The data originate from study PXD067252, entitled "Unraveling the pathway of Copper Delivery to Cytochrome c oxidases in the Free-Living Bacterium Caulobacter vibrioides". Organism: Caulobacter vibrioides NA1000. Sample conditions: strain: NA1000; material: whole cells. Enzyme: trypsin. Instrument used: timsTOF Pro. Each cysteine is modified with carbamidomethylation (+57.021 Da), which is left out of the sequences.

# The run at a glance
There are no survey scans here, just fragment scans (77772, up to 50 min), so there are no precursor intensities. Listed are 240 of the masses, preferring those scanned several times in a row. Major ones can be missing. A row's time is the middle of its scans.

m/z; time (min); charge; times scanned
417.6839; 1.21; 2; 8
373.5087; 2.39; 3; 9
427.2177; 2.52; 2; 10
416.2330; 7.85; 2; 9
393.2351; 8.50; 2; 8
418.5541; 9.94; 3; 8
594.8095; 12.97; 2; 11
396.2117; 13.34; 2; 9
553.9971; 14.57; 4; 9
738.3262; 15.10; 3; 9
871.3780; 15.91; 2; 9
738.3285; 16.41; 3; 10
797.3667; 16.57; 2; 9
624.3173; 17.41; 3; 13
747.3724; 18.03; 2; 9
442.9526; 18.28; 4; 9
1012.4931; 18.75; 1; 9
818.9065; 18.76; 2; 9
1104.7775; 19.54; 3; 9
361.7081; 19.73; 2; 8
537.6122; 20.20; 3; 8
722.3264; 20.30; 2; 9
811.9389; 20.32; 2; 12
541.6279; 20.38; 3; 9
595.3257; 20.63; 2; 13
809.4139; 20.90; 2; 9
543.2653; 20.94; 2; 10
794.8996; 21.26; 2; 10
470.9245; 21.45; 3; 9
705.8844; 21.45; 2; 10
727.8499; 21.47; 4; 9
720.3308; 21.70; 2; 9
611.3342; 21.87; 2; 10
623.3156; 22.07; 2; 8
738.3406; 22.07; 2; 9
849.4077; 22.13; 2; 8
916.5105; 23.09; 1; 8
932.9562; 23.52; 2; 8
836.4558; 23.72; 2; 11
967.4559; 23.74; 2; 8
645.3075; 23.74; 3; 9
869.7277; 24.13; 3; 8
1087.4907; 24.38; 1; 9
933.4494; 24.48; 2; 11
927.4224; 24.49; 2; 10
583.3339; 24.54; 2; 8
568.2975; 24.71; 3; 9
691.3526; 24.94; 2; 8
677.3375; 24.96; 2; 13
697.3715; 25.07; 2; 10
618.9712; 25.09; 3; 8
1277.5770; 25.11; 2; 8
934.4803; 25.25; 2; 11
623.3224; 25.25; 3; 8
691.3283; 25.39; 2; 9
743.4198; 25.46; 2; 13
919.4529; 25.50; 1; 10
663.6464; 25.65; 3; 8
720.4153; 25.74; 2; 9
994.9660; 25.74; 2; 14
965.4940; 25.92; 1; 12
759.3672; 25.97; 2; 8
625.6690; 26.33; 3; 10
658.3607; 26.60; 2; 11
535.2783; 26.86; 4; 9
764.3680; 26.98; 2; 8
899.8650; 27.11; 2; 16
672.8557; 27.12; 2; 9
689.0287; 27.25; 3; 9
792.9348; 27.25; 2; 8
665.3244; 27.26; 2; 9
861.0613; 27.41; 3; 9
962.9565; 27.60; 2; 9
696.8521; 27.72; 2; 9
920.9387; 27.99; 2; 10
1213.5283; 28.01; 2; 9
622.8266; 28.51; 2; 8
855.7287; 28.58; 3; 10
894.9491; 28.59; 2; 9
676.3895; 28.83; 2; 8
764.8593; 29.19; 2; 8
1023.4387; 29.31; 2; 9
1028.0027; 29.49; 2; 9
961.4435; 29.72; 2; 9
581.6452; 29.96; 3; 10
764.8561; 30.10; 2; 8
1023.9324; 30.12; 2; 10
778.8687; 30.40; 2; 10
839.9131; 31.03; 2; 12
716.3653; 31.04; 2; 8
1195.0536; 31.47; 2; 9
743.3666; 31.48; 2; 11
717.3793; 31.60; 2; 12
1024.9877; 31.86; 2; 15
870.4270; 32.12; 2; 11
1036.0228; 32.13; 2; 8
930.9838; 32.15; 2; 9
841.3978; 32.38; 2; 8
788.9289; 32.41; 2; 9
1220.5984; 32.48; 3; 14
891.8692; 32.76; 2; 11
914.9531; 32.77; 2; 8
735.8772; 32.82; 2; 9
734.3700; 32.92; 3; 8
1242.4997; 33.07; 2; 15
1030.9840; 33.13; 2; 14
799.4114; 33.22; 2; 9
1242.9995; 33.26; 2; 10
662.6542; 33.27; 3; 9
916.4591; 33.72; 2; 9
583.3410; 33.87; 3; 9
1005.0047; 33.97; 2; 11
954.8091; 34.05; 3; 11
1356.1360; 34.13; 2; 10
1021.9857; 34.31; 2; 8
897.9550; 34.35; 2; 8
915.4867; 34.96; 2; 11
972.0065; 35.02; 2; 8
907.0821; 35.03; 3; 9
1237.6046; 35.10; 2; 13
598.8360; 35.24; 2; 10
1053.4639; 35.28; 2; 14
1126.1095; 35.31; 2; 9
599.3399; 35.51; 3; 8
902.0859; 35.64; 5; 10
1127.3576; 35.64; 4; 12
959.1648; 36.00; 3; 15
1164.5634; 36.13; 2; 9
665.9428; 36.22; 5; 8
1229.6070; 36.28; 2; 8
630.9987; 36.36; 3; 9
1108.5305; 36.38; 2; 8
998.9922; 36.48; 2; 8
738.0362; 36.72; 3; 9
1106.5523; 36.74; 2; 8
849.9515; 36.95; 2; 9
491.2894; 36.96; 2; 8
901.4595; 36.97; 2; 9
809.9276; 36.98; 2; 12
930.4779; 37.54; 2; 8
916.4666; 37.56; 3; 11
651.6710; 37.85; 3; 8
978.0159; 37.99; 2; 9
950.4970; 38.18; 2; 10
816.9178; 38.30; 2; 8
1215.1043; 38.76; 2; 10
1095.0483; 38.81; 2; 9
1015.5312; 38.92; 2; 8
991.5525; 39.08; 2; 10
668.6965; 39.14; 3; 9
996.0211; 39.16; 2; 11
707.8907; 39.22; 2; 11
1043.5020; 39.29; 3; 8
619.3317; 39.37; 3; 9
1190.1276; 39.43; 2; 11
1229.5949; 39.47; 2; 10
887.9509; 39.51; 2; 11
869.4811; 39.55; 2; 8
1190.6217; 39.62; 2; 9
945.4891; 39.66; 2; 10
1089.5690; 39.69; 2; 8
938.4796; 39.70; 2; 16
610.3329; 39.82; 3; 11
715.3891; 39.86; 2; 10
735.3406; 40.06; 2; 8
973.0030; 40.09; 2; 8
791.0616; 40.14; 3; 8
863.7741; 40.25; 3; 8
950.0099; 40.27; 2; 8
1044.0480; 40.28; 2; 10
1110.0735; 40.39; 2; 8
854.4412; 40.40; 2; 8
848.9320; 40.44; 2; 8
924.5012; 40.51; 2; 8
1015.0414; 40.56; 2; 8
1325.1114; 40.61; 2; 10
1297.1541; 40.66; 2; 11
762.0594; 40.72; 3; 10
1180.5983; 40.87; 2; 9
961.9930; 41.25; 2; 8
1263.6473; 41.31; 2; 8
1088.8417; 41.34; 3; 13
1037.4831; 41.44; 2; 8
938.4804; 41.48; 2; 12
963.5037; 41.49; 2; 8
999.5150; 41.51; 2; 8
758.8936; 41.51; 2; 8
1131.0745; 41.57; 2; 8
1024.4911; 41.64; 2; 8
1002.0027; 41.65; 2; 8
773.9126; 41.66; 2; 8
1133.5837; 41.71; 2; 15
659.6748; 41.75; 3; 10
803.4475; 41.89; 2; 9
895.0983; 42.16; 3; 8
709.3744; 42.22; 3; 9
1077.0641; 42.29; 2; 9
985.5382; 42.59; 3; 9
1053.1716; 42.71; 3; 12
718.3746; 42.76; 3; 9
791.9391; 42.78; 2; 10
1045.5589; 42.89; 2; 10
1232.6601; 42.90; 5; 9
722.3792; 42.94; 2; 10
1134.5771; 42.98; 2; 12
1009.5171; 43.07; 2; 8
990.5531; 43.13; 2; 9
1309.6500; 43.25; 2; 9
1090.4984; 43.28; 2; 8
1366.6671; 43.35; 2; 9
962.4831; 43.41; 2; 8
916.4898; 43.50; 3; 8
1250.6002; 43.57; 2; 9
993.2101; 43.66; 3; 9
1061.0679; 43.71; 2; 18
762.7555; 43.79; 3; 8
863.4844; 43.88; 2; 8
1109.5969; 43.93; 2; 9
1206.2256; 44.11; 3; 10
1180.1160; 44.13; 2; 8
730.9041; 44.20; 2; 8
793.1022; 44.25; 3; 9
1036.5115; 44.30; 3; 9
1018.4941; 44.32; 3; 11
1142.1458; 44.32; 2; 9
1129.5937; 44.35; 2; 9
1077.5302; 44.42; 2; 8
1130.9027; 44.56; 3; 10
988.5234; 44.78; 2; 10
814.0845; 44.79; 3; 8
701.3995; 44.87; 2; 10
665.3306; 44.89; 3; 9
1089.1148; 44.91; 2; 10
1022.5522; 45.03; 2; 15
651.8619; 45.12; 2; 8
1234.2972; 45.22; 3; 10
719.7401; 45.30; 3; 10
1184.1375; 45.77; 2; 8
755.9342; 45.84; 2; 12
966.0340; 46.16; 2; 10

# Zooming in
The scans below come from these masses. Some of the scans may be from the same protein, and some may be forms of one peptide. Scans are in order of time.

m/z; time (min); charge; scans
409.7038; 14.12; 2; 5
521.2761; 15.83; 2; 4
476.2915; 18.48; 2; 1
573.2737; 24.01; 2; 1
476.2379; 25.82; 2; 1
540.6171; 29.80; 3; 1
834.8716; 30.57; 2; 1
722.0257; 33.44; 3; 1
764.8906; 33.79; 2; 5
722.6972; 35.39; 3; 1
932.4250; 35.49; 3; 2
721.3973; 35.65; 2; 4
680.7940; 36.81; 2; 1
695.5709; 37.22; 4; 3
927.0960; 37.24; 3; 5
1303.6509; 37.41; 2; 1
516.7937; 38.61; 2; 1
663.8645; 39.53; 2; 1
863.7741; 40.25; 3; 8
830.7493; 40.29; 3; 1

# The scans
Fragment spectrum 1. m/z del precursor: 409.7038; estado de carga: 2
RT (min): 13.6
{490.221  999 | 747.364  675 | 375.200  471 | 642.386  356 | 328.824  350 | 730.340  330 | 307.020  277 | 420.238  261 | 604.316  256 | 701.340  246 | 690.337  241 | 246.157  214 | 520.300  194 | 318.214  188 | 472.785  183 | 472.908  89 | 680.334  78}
Interpreted peaks: 246.157 is y2 +AR; 375.200 is y3 +E; 490.221 is y4 +D; 690.337 is y6 +SL; 747.364 is y7 +G; 730.340 is y7-NH3
Leading candidate: AGSLDEAR
Estimated confidence: 95%
Source protein: Nucleoside triphosphate pyrophosphatase (CC_0002, Q9AC58)

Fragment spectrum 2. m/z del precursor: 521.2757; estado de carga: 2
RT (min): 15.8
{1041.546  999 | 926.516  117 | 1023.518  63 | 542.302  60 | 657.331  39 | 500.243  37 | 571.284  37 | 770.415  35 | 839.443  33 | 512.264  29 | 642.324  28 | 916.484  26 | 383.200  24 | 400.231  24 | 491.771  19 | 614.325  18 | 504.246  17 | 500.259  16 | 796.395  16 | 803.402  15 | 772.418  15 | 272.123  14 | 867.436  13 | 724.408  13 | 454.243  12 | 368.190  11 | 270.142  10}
Interpreted peaks: 400.231 is y4; 542.302 is y6 +AA; 657.331 is y7 +D; 770.415 is y8 +L; 926.516 is y9 +R; 500.243 is b4; 571.284 is b5 +A; 642.324 is b6 +A; 796.395 is b8 +PG; 867.436 is b9 +A; 383.200 is y4-NH3; 454.243 is y5-NH3; 368.190 is b3-NH3; 614.325 is a6; 512.264 is parent-H2O++; 1041.546 is parent
Leading candidate: DRLDAAPGAR
Estimated confidence: 99%
Source protein: Oxidoreductase (CCNA_01834, A0A0H3C977)

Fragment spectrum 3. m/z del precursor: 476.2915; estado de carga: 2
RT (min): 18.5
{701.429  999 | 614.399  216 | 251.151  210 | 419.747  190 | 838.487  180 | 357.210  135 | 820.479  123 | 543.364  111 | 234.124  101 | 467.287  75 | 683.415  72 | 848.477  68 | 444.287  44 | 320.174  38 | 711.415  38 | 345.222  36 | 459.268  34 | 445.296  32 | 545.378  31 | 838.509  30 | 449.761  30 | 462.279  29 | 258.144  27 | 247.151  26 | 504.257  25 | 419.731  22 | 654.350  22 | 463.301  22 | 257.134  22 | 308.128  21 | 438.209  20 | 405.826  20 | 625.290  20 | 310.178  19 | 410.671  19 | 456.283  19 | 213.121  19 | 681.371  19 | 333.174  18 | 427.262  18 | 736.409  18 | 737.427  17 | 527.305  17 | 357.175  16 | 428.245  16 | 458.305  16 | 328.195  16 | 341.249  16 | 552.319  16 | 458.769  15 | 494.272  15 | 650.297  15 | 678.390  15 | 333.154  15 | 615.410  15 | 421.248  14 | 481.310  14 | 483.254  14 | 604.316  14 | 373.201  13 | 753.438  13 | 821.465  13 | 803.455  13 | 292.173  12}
Interpreted peaks: 345.222 is y3 +VAR; 444.287 is y4 +V; 543.364 is y5 +V; 614.399 is y6 +A; 701.429 is y7 +S; 838.487 is y8 +H; 419.747 is y8++; 251.151 is b2 +LH; 328.195 is y3-NH3; 427.262 is y4-NH3; 683.415 is y7-H2O; 820.479 is y8-H2O; 821.465 is y8-NH3; 320.174 is b3-H2O; 467.287 is parent-H2O++; 258.144 is int SAV; 357.210 is int SAVV
Leading candidate: LHSAVVVAR
Estimated confidence: 99%
Source protein: Nucleoside triphosphate pyrophosphatase (CC_0002, Q9AC58)

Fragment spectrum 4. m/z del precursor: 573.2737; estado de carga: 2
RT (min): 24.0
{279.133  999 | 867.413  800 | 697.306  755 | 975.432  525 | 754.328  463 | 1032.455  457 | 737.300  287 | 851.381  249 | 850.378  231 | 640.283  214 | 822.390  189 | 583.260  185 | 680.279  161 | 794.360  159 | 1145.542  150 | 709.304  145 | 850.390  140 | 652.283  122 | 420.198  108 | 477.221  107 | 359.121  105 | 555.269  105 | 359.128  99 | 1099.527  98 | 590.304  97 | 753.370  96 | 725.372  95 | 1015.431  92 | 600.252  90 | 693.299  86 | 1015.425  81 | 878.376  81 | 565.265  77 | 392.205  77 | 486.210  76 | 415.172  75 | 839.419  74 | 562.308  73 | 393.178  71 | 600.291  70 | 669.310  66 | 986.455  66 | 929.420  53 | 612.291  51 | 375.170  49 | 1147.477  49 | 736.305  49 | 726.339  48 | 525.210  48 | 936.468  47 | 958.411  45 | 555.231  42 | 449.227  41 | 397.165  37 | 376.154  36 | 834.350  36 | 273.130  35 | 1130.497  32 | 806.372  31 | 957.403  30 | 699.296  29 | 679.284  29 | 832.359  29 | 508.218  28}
Interpreted peaks: 279.133 is y2 +PY; 393.178 is y3 +N; 693.299 is y5 +HY; 878.376 is y7 +GQ; 975.432 is y8 +P; 1032.455 is y9 +G; 590.304 is b6; 753.370 is b7 +Y; 867.413 is b8 +N; 376.154 is y3-NH3; 958.411 is y8-NH3; 1015.425 is y9-NH3; 508.218 is y9-NH3++; 850.390 is b8-NH3; 562.308 is a6; 725.372 is a7; 839.419 is a8; 1145.542 is parent; 415.172 is int HYN; 420.198 is int PGQH; 486.210 is int GQHY; 583.260 is int PGQHY; 697.306 is int PGQHYN
Leading candidate: IGPGQHYNPY
Estimated confidence: 99%
Source protein: Cytochrome c1 (CCNA_00507, A0A0H3C704)

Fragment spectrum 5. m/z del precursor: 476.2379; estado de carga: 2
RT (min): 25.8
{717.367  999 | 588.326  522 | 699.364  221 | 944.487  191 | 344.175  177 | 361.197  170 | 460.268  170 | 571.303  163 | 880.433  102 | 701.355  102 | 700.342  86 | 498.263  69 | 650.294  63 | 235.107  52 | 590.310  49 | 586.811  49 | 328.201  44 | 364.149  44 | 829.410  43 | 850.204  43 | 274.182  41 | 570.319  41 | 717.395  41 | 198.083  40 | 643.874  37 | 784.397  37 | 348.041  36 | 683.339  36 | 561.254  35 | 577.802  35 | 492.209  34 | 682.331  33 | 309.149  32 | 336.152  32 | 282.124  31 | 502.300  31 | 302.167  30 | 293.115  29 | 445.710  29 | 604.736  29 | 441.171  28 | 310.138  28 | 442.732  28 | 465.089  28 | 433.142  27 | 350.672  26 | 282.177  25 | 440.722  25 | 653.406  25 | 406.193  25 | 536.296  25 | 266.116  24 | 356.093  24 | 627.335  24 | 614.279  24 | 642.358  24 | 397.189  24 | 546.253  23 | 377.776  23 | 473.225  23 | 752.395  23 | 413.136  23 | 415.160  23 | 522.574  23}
Interpreted peaks: 361.197 is y2 +WR; 460.268 is y3 +V; 588.326 is y4 +Q; 717.367 is y5 +E; 880.433 is y6 +Y; 440.722 is y6++; 235.107 is b2 +AY; 364.149 is b3 +E; 492.209 is b4 +Q; 344.175 is y2-NH3; 570.319 is y4-H2O; 571.303 is y4-NH3; 699.364 is y5-H2O; 700.342 is y5-NH3; 350.672 is y5-NH3++; 336.152 is a3; 293.115 is int YE
Leading candidate: AYEQVWR
Estimated confidence: 99%
Source protein: FecR family protein (CCNA_01188, A0A0H3C6Q0)

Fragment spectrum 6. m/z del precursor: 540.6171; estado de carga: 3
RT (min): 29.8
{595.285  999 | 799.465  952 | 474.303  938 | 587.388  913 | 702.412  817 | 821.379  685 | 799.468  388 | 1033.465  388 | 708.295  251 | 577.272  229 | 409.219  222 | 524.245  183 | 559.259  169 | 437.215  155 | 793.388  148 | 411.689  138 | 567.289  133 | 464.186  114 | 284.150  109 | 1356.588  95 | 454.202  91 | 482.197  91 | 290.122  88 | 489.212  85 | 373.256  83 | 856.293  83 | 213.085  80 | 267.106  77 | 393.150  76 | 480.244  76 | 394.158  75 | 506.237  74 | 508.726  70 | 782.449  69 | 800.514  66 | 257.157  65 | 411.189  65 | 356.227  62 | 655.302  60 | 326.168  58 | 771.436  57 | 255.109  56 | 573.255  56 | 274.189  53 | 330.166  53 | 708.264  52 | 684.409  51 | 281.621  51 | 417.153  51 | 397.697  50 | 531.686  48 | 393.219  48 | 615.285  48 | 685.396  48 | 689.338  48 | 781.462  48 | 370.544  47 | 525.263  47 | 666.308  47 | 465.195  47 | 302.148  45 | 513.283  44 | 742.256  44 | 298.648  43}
Interpreted peaks: 274.189 is y2 +VR; 373.256 is y3 +V; 474.303 is y4 +T; 587.388 is y5 +L; 702.412 is y6 +D; 799.468 is y7 +P; 513.283 is y9++ +PE; 437.215 is b4; 524.245 is b5 +S; 595.285 is b6 +A; 821.379 is b8 +PE; 411.189 is b8++; 1033.465 is b10 +PD; 257.157 is y2-NH3; 356.227 is y3-NH3; 684.409 is y6-H2O; 685.396 is y6-NH3; 781.462 is y7-H2O; 782.449 is y7-NH3; 506.237 is b5-H2O; 577.272 is b6-H2O; 409.219 is a4; 567.289 is a6; 793.388 is a8; 213.085 is int PD; 267.106 is int EH; 330.166 is int DLT
Leading candidate: IGEHSAPEPDLTVVR
Estimated confidence: 99%
Source protein: PD-(D/E)xK nuclease protein (CCNA_03008, A0A0H3CAI3)

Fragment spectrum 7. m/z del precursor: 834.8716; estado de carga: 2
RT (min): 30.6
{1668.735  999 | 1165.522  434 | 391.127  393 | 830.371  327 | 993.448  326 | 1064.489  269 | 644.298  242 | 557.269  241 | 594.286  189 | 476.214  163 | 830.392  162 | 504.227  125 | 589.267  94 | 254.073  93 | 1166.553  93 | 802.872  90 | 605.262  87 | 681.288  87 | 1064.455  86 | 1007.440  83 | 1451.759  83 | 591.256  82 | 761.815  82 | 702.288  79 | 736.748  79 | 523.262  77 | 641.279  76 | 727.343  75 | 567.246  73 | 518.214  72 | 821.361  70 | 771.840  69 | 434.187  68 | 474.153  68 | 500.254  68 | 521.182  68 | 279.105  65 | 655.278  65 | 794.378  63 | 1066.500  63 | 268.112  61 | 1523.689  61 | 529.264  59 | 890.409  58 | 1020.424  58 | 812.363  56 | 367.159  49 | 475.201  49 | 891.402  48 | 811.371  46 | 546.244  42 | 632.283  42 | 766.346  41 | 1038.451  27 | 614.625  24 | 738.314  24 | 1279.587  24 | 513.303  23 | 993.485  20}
Interpreted peaks: 500.254 is y4; 557.269 is y5 +G; 644.298 is y6 +S; 830.371 is y7 +W; 993.448 is y8 +Y; 1064.489 is y9 +A; 1165.522 is y10 +T; 391.127 is b4; 605.262 is b6 +LT; 761.815 is b14++; 812.363 is y7-H2O; 821.361 is b8-H2O; 1007.440 is b9-H2O; 802.872 is parent-CH4SO++; 1668.735 is parent
Leading candidate: M[Oxidation]AGDLTAYWSGSHEK
Estimated confidence: 99%
Source protein: Cytochrome c1 (CCNA_00507, A0A0H3C704)

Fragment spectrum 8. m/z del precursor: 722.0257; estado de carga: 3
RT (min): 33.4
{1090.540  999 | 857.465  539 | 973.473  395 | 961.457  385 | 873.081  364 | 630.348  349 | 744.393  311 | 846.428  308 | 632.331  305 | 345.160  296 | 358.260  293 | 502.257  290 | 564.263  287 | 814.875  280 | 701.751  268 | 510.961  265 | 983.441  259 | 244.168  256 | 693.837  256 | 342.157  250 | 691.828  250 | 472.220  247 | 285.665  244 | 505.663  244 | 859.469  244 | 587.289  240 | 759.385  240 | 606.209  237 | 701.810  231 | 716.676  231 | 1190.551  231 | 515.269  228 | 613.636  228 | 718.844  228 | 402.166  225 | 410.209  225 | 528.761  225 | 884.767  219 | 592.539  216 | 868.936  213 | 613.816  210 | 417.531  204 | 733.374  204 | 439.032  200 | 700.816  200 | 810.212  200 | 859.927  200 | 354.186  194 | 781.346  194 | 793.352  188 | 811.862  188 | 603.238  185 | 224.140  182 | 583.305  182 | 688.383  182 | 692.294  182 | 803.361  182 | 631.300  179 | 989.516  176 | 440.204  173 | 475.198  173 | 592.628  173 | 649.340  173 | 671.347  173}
Interpreted peaks: 630.348 is y6; 759.385 is y7 +E; 846.428 is y8 +S; 961.457 is y9 +D; 1090.540 is b10; 472.220 is y9-H2O++; 528.761 is y10-H2O++
Leading candidate: AIAKEYEVADIDSETGDPIK
Estimated confidence: 90%
Source protein: Cytochrome c1 (CCNA_00507, A0A0H3C704)

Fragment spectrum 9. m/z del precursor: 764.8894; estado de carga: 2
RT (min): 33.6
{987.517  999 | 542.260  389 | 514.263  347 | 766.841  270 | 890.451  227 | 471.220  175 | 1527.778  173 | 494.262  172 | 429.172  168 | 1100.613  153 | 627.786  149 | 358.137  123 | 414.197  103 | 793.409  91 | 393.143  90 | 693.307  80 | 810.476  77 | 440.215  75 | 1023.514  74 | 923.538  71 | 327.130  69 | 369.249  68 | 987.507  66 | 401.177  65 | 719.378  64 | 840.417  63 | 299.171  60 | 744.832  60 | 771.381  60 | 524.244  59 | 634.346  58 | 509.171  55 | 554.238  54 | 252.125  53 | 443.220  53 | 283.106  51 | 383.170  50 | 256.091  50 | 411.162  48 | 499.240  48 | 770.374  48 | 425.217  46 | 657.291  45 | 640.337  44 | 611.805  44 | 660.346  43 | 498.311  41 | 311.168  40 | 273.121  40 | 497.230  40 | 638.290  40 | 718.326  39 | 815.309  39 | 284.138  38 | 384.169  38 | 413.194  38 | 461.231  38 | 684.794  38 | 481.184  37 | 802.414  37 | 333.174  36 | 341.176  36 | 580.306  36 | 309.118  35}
Interpreted peaks: 793.409 is y7; 890.451 is y8 +P; 987.517 is y9 +P; 494.262 is y9++; 1100.613 is y10 +L; 358.137 is b5; 429.172 is b6 +A; 542.260 is b7 +L; 634.346 is y13-H2O++; 283.106 is b4-H2O; 411.162 is b6-H2O; 524.244 is b7-H2O; 401.177 is a6; 514.263 is a7; 299.171 is int GGAL; 657.291 is int PPDM[Oxidation]SL
Leading candidate: GAN[Deamidated]GGALPPDM[Oxidation]SLLAK
Estimated confidence: 85%
Source protein: Cytochrome c1 (CCNA_00507, A0A0H3C704)

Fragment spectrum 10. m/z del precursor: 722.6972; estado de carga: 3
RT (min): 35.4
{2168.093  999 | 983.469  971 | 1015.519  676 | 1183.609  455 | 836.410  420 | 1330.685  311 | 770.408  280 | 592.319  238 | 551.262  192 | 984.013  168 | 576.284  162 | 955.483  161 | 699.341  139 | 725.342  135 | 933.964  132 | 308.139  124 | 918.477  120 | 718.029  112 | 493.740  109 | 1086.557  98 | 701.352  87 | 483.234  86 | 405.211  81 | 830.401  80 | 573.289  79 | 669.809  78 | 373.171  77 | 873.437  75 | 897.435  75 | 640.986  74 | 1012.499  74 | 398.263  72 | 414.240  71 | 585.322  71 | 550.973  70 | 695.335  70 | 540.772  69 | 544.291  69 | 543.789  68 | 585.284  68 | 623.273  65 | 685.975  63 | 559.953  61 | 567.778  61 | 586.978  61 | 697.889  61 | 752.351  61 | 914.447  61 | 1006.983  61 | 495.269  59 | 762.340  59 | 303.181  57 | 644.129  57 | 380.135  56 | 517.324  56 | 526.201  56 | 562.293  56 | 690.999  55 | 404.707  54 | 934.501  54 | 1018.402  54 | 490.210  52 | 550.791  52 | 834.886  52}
Interpreted peaks: 918.477 is y8; 1015.519 is y9 +P; 1086.557 is y10 +A; 543.789 is y10++; 1183.609 is y11 +P; 592.319 is y11++; 1330.685 is y12 +F; 699.341 is b7; 836.410 is b8 +H; 983.469 is b9 +F; 540.772 is b10++ +P; 576.284 is b11++ +A; 495.269 is b5-H2O; 483.234 is b9-H2O++; 567.778 is b11-NH3++; 955.483 is a9; 544.291 is y10++ iso1
Leading candidate: RPATSADHFPAPFPN[Deamidated]EIAAR
Estimated confidence: 45%
Source protein: Cytochrome c1 (CCNA_00507, A0A0H3C704), if the peptide is right

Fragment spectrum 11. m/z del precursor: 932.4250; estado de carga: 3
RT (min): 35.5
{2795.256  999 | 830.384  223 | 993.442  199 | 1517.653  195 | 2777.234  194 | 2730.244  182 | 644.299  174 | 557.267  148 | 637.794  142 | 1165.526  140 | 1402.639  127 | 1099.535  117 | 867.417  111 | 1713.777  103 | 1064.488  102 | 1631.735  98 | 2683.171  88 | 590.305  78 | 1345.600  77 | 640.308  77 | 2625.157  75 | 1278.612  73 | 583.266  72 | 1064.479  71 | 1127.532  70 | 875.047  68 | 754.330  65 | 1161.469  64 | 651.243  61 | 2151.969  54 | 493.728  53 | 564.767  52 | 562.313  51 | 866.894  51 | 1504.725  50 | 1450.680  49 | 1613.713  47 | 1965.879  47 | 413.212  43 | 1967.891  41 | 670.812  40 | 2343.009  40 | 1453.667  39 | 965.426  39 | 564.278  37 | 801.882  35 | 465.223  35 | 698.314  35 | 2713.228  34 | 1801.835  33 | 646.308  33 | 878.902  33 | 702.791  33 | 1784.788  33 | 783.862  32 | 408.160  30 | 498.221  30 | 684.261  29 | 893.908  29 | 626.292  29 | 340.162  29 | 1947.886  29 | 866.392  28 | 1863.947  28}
Against scan 7, the neutral mass is about 1126.52 Da heavier. Recurring here: that scan's y5, y6, y7, y8, y9 and y10. Moved by the same mass: scan 7's b4 to 1517.653 (b14 here).
Interpreted peaks: 413.212 is y3 +HEK; 557.267 is y5 +GS; 644.299 is y6 +S; 830.384 is y7 +W; 993.442 is y8 +Y; 1064.479 is y9 +A; 1165.526 is y10 +T; 583.266 is y10++; 1278.612 is y11 +L; 1450.680 is y13 +GD; 2343.009 is y20; 2625.157 is y23 +PGQ; 590.305 is b6; 867.417 is b8 +YN; 1127.532 is b10 +PY; 637.794 is b11++ +M[Oxidation]; 1345.600 is b12 +A; 1402.639 is b13 +G; 1517.653 is b14 +D; 866.392 is b16++ +LT; 1965.879 is b18 +AY; 2151.969 is b19 +W; 626.292 is y6-H2O; 1613.713 is b15-NH3; 1713.777 is b16-H2O; 1784.788 is b17-H2O; 1947.886 is b18-H2O; 562.313 is a6; 1099.535 is a10; 2795.256 is parent; 340.162 is int GPGQ; 408.160 is int PYM[Oxidation]; 651.243 is int PYM[Oxidation]AGD; 866.894 is b16++ iso1
Leading candidate: IGPGQHYNPYM[Oxidation]AGDLTAYWSGSHEK
Estimated confidence: 99%
Source protein: Cytochrome c1 (CCNA_00507, A0A0H3C704)

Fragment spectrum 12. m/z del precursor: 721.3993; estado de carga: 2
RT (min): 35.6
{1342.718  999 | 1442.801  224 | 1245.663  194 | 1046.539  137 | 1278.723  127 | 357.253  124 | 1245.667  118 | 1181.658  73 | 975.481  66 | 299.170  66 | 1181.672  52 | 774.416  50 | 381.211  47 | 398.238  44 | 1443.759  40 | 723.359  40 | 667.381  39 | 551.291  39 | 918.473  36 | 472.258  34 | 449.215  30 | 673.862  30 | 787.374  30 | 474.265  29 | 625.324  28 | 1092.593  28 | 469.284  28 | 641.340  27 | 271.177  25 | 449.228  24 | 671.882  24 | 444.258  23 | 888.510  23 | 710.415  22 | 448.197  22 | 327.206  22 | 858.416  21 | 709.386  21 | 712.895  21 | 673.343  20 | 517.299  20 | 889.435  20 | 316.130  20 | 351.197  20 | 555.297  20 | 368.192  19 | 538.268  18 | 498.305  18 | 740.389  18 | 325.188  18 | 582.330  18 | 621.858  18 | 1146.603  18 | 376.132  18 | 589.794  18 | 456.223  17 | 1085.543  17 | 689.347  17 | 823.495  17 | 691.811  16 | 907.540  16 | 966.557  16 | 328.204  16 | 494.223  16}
Interpreted peaks: 357.253 is y3 +PLK; 774.416 is y7; 444.258 is y8++ +I; 1245.667 is y12; 1342.718 is y13 +P; 351.197 is b4; 555.297 is b6 +GF; 1085.543 is b11; 710.415 is y7-CH4SO; 1181.672 is y12-CH4SO; 1278.723 is y13-CH4SO; 712.895 is parent-NH3++; 456.223 is int PPGGF; 472.258 is int PGGFI
Leading candidate: VPPGGFIAM[Oxidation]AQPLK
Estimated confidence: 90%
Source protein: Cytochrome c1 (CCNA_00507, A0A0H3C704)

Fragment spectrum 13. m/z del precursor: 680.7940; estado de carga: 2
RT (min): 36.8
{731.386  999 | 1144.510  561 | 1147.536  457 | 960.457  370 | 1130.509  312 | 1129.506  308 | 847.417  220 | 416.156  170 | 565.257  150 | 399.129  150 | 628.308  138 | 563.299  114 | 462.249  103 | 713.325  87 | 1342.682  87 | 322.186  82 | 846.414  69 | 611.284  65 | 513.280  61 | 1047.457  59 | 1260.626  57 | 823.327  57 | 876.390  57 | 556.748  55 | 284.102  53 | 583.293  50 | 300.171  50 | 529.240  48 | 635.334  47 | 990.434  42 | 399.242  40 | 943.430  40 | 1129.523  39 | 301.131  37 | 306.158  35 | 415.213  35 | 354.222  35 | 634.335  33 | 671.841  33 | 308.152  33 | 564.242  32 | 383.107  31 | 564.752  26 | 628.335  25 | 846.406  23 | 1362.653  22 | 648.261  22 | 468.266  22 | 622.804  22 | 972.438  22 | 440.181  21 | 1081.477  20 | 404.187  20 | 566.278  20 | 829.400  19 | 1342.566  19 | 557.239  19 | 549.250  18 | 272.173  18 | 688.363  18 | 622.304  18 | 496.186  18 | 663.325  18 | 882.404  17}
Interpreted peaks: 322.186 is y2 +FR; 713.325 is y5 +FED; 876.390 is y6 +Y; 990.434 is y7 +N; 1047.457 is y8 +G; 1144.510 is y9 +P; 648.261 is b6; 972.438 is y7-H2O; 564.242 is y9-NH3++
Leading candidate: TDPGNYFEDFR
Estimated confidence: 99%
Source protein: Dehydrogenase with MaoC-like domain/dehydrogenase with MaoC-like domain (CCNA_03771, A0A0H3CE00)
Apparently also in the isolation window: VLWNDPATGVMR, charge 2, m/z 679.85; its peaks: 306.158 is y2; 399.242 is b3; 462.249 is y4; 513.280 is b4; 563.299 is y5; 628.308 is b5; 634.335 is y6; 731.386 is y7; 846.414 is y8; 960.457 is y9

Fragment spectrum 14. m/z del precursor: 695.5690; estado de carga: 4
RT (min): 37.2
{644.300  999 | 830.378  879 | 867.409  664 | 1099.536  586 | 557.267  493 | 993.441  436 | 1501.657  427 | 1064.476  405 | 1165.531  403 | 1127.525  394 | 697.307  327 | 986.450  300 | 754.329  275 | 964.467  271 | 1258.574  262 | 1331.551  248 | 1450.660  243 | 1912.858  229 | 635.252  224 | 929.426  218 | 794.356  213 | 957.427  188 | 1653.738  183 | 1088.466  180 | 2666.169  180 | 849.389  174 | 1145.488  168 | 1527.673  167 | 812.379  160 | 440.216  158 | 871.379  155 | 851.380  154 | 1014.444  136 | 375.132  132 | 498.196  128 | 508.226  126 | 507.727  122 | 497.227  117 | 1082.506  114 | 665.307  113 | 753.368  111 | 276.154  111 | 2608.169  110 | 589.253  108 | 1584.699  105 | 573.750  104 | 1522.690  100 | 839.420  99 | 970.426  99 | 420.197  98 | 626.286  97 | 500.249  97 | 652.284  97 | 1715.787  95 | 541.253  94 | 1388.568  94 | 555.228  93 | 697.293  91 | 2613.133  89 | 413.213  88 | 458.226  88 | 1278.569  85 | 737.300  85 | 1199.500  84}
Relative to scan 11, the neutral mass is about 16.01 Da lighter. Shared peaks include scan 11's y3, y5, y6, y7, y8, y9, y10 and y13. Moved by the same mass: scan 11's b14 to 1501.657.
Interpreted peaks: 276.154 is y2 +EK; 413.213 is y3 +H; 500.249 is y4 +S; 557.267 is y5 +G; 644.300 is y6 +S; 830.378 is y7 +W; 993.441 is y8 +Y; 497.227 is y8++; 1064.476 is y9 +A; 1165.531 is y10 +T; 1450.660 is y13 +GDL; 1912.858 is y17; 2666.169 is y24; 753.368 is b7; 867.409 is b8 +N; 964.467 is b9 +P; 1127.525 is b10 +Y; 1258.574 is b11 +M; 665.307 is b12++ +A; 1501.657 is b14 +GD; 1715.787 is b16 +LT; 626.286 is y6-H2O; 812.379 is y7-H2O; 849.389 is b8-H2O; 839.420 is a8; 1099.536 is a10; 375.132 is int MAGD; 420.197 is int PGQH; 635.252 is int PYMAGD; 697.307 is int PGQHYN
Leading candidate: IGPGQHYNPYMAGDLTAYWSGSHEK
Estimated confidence: 99%
Source protein: Cytochrome c1 (CCNA_00507, A0A0H3C704)

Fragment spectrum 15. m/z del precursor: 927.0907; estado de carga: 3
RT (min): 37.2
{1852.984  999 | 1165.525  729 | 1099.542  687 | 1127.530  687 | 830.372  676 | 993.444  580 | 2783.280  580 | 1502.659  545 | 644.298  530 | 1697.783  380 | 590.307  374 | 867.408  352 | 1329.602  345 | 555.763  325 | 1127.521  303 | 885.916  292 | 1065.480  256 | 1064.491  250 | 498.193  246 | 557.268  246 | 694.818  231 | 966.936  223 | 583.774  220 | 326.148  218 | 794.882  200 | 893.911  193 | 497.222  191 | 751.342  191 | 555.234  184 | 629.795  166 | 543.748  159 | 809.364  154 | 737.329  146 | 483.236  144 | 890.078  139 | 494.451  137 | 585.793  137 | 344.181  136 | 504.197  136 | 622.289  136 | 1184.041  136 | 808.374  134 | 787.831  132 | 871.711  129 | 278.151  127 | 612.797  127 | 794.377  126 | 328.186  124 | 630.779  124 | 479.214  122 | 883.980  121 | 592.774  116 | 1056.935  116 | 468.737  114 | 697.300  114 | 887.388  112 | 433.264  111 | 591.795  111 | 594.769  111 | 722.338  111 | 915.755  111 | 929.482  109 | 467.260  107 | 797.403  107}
Same neutral mass as scan 14, in a different charge state and at about the same time. Recurring here: that scan's b10, y5, y6, y7, y8, y8++, y9 and y10.
Interpreted peaks: 557.268 is y5; 644.298 is y6 +S; 830.372 is y7 +W; 993.444 is y8 +Y; 497.222 is y8++; 1064.491 is y9 +A; 1165.525 is y10 +T; 590.307 is b6; 867.408 is b8 +YN; 1127.530 is b10 +PY; 629.795 is b11++ +M; 1329.602 is b12 +A; 751.342 is b14++ +GD; 893.911 is b17++ +LTA; 1184.041 is b22++; 555.763 is b10-NH3++; 1697.783 is b16-H2O; 966.936 is b18-NH3++; 697.300 is int PGQHYN
Leading candidate: IGPGQHYNPYMAGDLTAYWSGSHEK
Estimated confidence: 99%
Source protein: Cytochrome c1 (CCNA_00507, A0A0H3C704)

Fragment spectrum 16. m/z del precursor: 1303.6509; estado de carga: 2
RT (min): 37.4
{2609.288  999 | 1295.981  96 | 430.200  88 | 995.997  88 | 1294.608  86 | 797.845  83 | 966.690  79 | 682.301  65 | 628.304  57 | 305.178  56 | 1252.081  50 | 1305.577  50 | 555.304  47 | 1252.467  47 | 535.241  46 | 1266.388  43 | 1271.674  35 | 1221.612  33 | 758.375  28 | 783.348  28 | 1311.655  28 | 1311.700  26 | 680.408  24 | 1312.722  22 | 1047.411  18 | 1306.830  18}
Interpreted peaks: 305.178 is y3 +GTK; 535.241 is y5 +DD; 682.301 is y6 +F; 783.348 is y7 +T
Leading candidate: VPPGGFIAM[Oxidation]AQPLKDGQVTFDDGTK with an M+1 precursor
Estimated confidence: 55%
Source protein: Cytochrome c1 (CCNA_00507, A0A0H3C704), if the peptide is right

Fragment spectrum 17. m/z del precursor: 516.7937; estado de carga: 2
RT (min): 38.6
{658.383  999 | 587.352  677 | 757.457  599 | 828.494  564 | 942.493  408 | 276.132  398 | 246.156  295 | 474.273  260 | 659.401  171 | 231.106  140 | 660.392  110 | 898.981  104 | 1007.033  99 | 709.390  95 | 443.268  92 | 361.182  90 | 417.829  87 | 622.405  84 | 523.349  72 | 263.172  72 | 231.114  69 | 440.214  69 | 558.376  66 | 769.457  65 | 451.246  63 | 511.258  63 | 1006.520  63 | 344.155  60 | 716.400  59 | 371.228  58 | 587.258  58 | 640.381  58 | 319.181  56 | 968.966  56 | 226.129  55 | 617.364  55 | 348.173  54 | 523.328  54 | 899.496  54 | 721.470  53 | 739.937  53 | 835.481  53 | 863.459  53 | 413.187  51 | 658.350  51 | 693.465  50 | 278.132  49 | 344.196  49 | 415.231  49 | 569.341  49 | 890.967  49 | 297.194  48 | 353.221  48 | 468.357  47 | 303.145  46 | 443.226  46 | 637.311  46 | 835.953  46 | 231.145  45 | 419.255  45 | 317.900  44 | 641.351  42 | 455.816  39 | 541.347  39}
Interpreted peaks: 246.156 is y2 +AR; 361.182 is y3 +D; 474.273 is y4 +I; 587.352 is y5 +L; 658.383 is y6 +A; 757.457 is y7 +V; 828.494 is y8 +A; 276.132 is b3 +GFA; 344.155 is y3-NH3; 569.341 is y5-H2O; 640.381 is y6-H2O
Leading candidate: GFAVALIDAR
Estimated confidence: 99%
Source protein: tRNA threonylcarbamoyl adenosine modification protein, YeaZ family (CCNA_00057, A0A0H3C4D9)

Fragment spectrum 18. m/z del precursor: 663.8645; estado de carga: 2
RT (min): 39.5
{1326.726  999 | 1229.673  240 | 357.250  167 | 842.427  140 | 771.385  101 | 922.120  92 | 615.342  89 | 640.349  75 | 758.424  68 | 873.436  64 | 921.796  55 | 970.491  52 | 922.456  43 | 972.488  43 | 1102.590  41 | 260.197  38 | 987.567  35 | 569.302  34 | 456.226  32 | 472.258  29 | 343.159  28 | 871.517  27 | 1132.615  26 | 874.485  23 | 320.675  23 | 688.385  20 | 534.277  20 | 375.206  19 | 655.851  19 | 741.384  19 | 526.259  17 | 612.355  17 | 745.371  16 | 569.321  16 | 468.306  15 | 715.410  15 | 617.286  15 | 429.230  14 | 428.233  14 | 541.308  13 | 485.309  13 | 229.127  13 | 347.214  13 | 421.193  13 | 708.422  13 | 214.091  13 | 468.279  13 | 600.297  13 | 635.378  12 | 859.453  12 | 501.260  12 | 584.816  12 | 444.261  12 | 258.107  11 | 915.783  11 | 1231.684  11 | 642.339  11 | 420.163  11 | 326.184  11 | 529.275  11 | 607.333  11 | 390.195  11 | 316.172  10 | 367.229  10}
Interpreted peaks: 260.197 is y2 +LK; 357.250 is y3 +P; 485.309 is y4 +Q; 758.424 is y7 +AMA; 871.517 is y8 +I; 1132.615 is y11 +GGF; 1229.673 is y12 +P; 615.342 is y12++; 456.226 is b5; 569.302 is b6 +I; 640.349 is b7 +A; 771.385 is b8 +M; 842.427 is b9 +A; 970.491 is b10 +Q; 468.279 is y4-NH3; 741.384 is y7-NH3; 428.233 is a5; 612.355 is a7; 1326.726 is parent; 316.172 is int IAM; 375.206 is int GGFI; 472.258 is int PGGFI
Leading candidate: PPGGFIAMAQPLK
Estimated confidence: 99%
Source protein: Cytochrome c1 (CCNA_00507, A0A0H3C704)

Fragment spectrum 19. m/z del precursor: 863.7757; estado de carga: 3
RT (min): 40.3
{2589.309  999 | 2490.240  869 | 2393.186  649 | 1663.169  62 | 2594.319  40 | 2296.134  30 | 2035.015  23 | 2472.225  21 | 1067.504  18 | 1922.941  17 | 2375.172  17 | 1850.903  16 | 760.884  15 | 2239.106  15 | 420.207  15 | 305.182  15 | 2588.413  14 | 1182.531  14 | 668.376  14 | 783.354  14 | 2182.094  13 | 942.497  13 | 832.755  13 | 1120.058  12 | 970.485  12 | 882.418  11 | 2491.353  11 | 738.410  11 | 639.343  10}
Interpreted peaks: 305.182 is y3 +GTK; 420.207 is y4 +D; 783.354 is y7 +TFD; 882.418 is y8 +V; 1067.504 is y10 +GQ; 1182.531 is y11 +D; 760.884 is y14++ +PLK; 1850.903 is y17 +MAQ; 2035.015 is y19 +IA; 2182.094 is y20 +F; 2239.106 is y21 +G; 1120.058 is y21++; 2296.134 is y22 +G; 2393.186 is y23 +P; 2490.240 is y24 +P; 668.376 is b7; 2375.172 is y23-H2O; 2472.225 is y24-H2O; 2589.309 is parent; 639.343 is int PLKDGQ
Leading candidate: VPPGGFIAMAQPLKDGQVTFDDGTK
Estimated confidence: 99%
Source protein: Cytochrome c1 (CCNA_00507, A0A0H3C704)

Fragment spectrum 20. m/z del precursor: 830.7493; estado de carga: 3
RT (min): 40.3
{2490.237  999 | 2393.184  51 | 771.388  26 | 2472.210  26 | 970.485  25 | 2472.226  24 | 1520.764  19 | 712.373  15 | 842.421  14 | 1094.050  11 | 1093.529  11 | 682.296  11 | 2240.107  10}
Relative to scan 18, this peptide measures about 1163.51 Da heavier. Shared peaks include scan 18's b8, b9 and b10. Shifted by that mass: that scan's y3 to 1520.764 (y14 here), y12 to 2393.184 (y23 here).
Interpreted peaks: 682.296 is y6; 1520.764 is y14; 2393.184 is y23; 771.388 is b8; 842.421 is b9 +A; 970.485 is b10 +Q; 712.373 is b14++; 1093.529 is b21++; 2490.237 is parent
Leading candidate: PPGGFIAMAQPLKDGQVTFDDGTK
Estimated confidence: 90%
Source protein: Cytochrome c1 (CCNA_00507, A0A0H3C704)

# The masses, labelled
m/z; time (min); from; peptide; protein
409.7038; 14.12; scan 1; AGSLDEAR; CC_0002
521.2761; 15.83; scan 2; DRLDAAPGAR; Oxidoreductase (A0A0H3C977)
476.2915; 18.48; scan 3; LHSAVVVAR; CC_0002
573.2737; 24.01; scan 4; IGPGQHYNPY; Cytochrome c1 (A0A0H3C704)
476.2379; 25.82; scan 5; AYEQVWR; FecR family protein (A0A0H3C6Q0)
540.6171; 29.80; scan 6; IGEHSAPEPDLTVVR; PD-(D/E)xK nuclease protein (A0A0H3CAI3)
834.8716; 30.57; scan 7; M[Oxidation]AGDLTAYWSGSHEK; Cytochrome c1 (A0A0H3C704)
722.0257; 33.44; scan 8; AIAKEYEVADIDSETGDPIK; Cytochrome c1 (A0A0H3C704)
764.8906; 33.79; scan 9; GAN[Deamidated]GGALPPDM[Oxidation]SLLAK; Cytochrome c1 (A0A0H3C704)
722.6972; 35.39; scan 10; RPATSADHFPAPFPN[Deamidated]EIAAR (only a guess); Cytochrome c1 (A0A0H3C704), if the peptide is right
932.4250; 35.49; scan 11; IGPGQHYNPYM[Oxidation]AGDLTAYWSGSHEK; Cytochrome c1 (A0A0H3C704)
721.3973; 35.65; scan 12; VPPGGFIAM[Oxidation]AQPLK; Cytochrome c1 (A0A0H3C704)
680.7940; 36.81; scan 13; TDPGNYFEDFR; Dehydrogenase with MaoC-like domain/dehydrogenase with MaoC-like domain (A0A0H3CE00)
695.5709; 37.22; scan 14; IGPGQHYNPYMAGDLTAYWSGSHEK; Cytochrome c1 (A0A0H3C704)
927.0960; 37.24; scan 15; IGPGQHYNPYMAGDLTAYWSGSHEK; Cytochrome c1 (A0A0H3C704)
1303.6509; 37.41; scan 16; VPPGGFIAM[Oxidation]AQPLKDGQVTFDDGTK with an M+1 precursor (uncertain); Cytochrome c1 (A0A0H3C704), if the peptide is right
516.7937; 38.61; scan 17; GFAVALIDAR; tRNA threonylcarbamoyl adenosine modification protein, YeaZ family (A0A0H3C4D9)
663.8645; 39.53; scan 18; PPGGFIAMAQPLK; Cytochrome c1 (A0A0H3C704)
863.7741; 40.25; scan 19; VPPGGFIAMAQPLKDGQVTFDDGTK; Cytochrome c1 (A0A0H3C704)
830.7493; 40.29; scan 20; PPGGFIAMAQPLKDGQVTFDDGTK; Cytochrome c1 (A0A0H3C704)

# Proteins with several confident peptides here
- Scans 1 and 3: 2 peptides of Nucleoside triphosphate pyrophosphatase (CC_0002, Q9AC58). These scans cover residues 89-96 and 109-117 of its 199 residues.
- Scans 4, 7, 8, 9, 11, 12, 14, 15, 18, 19 and 20: 9 peptides of Cytochrome c1 (CCNA_00507, A0A0H3C704). These scans cover residues 96-115, 136-151 and 176-225 of its 281 residues. Scans 10 and 16 may belong here too.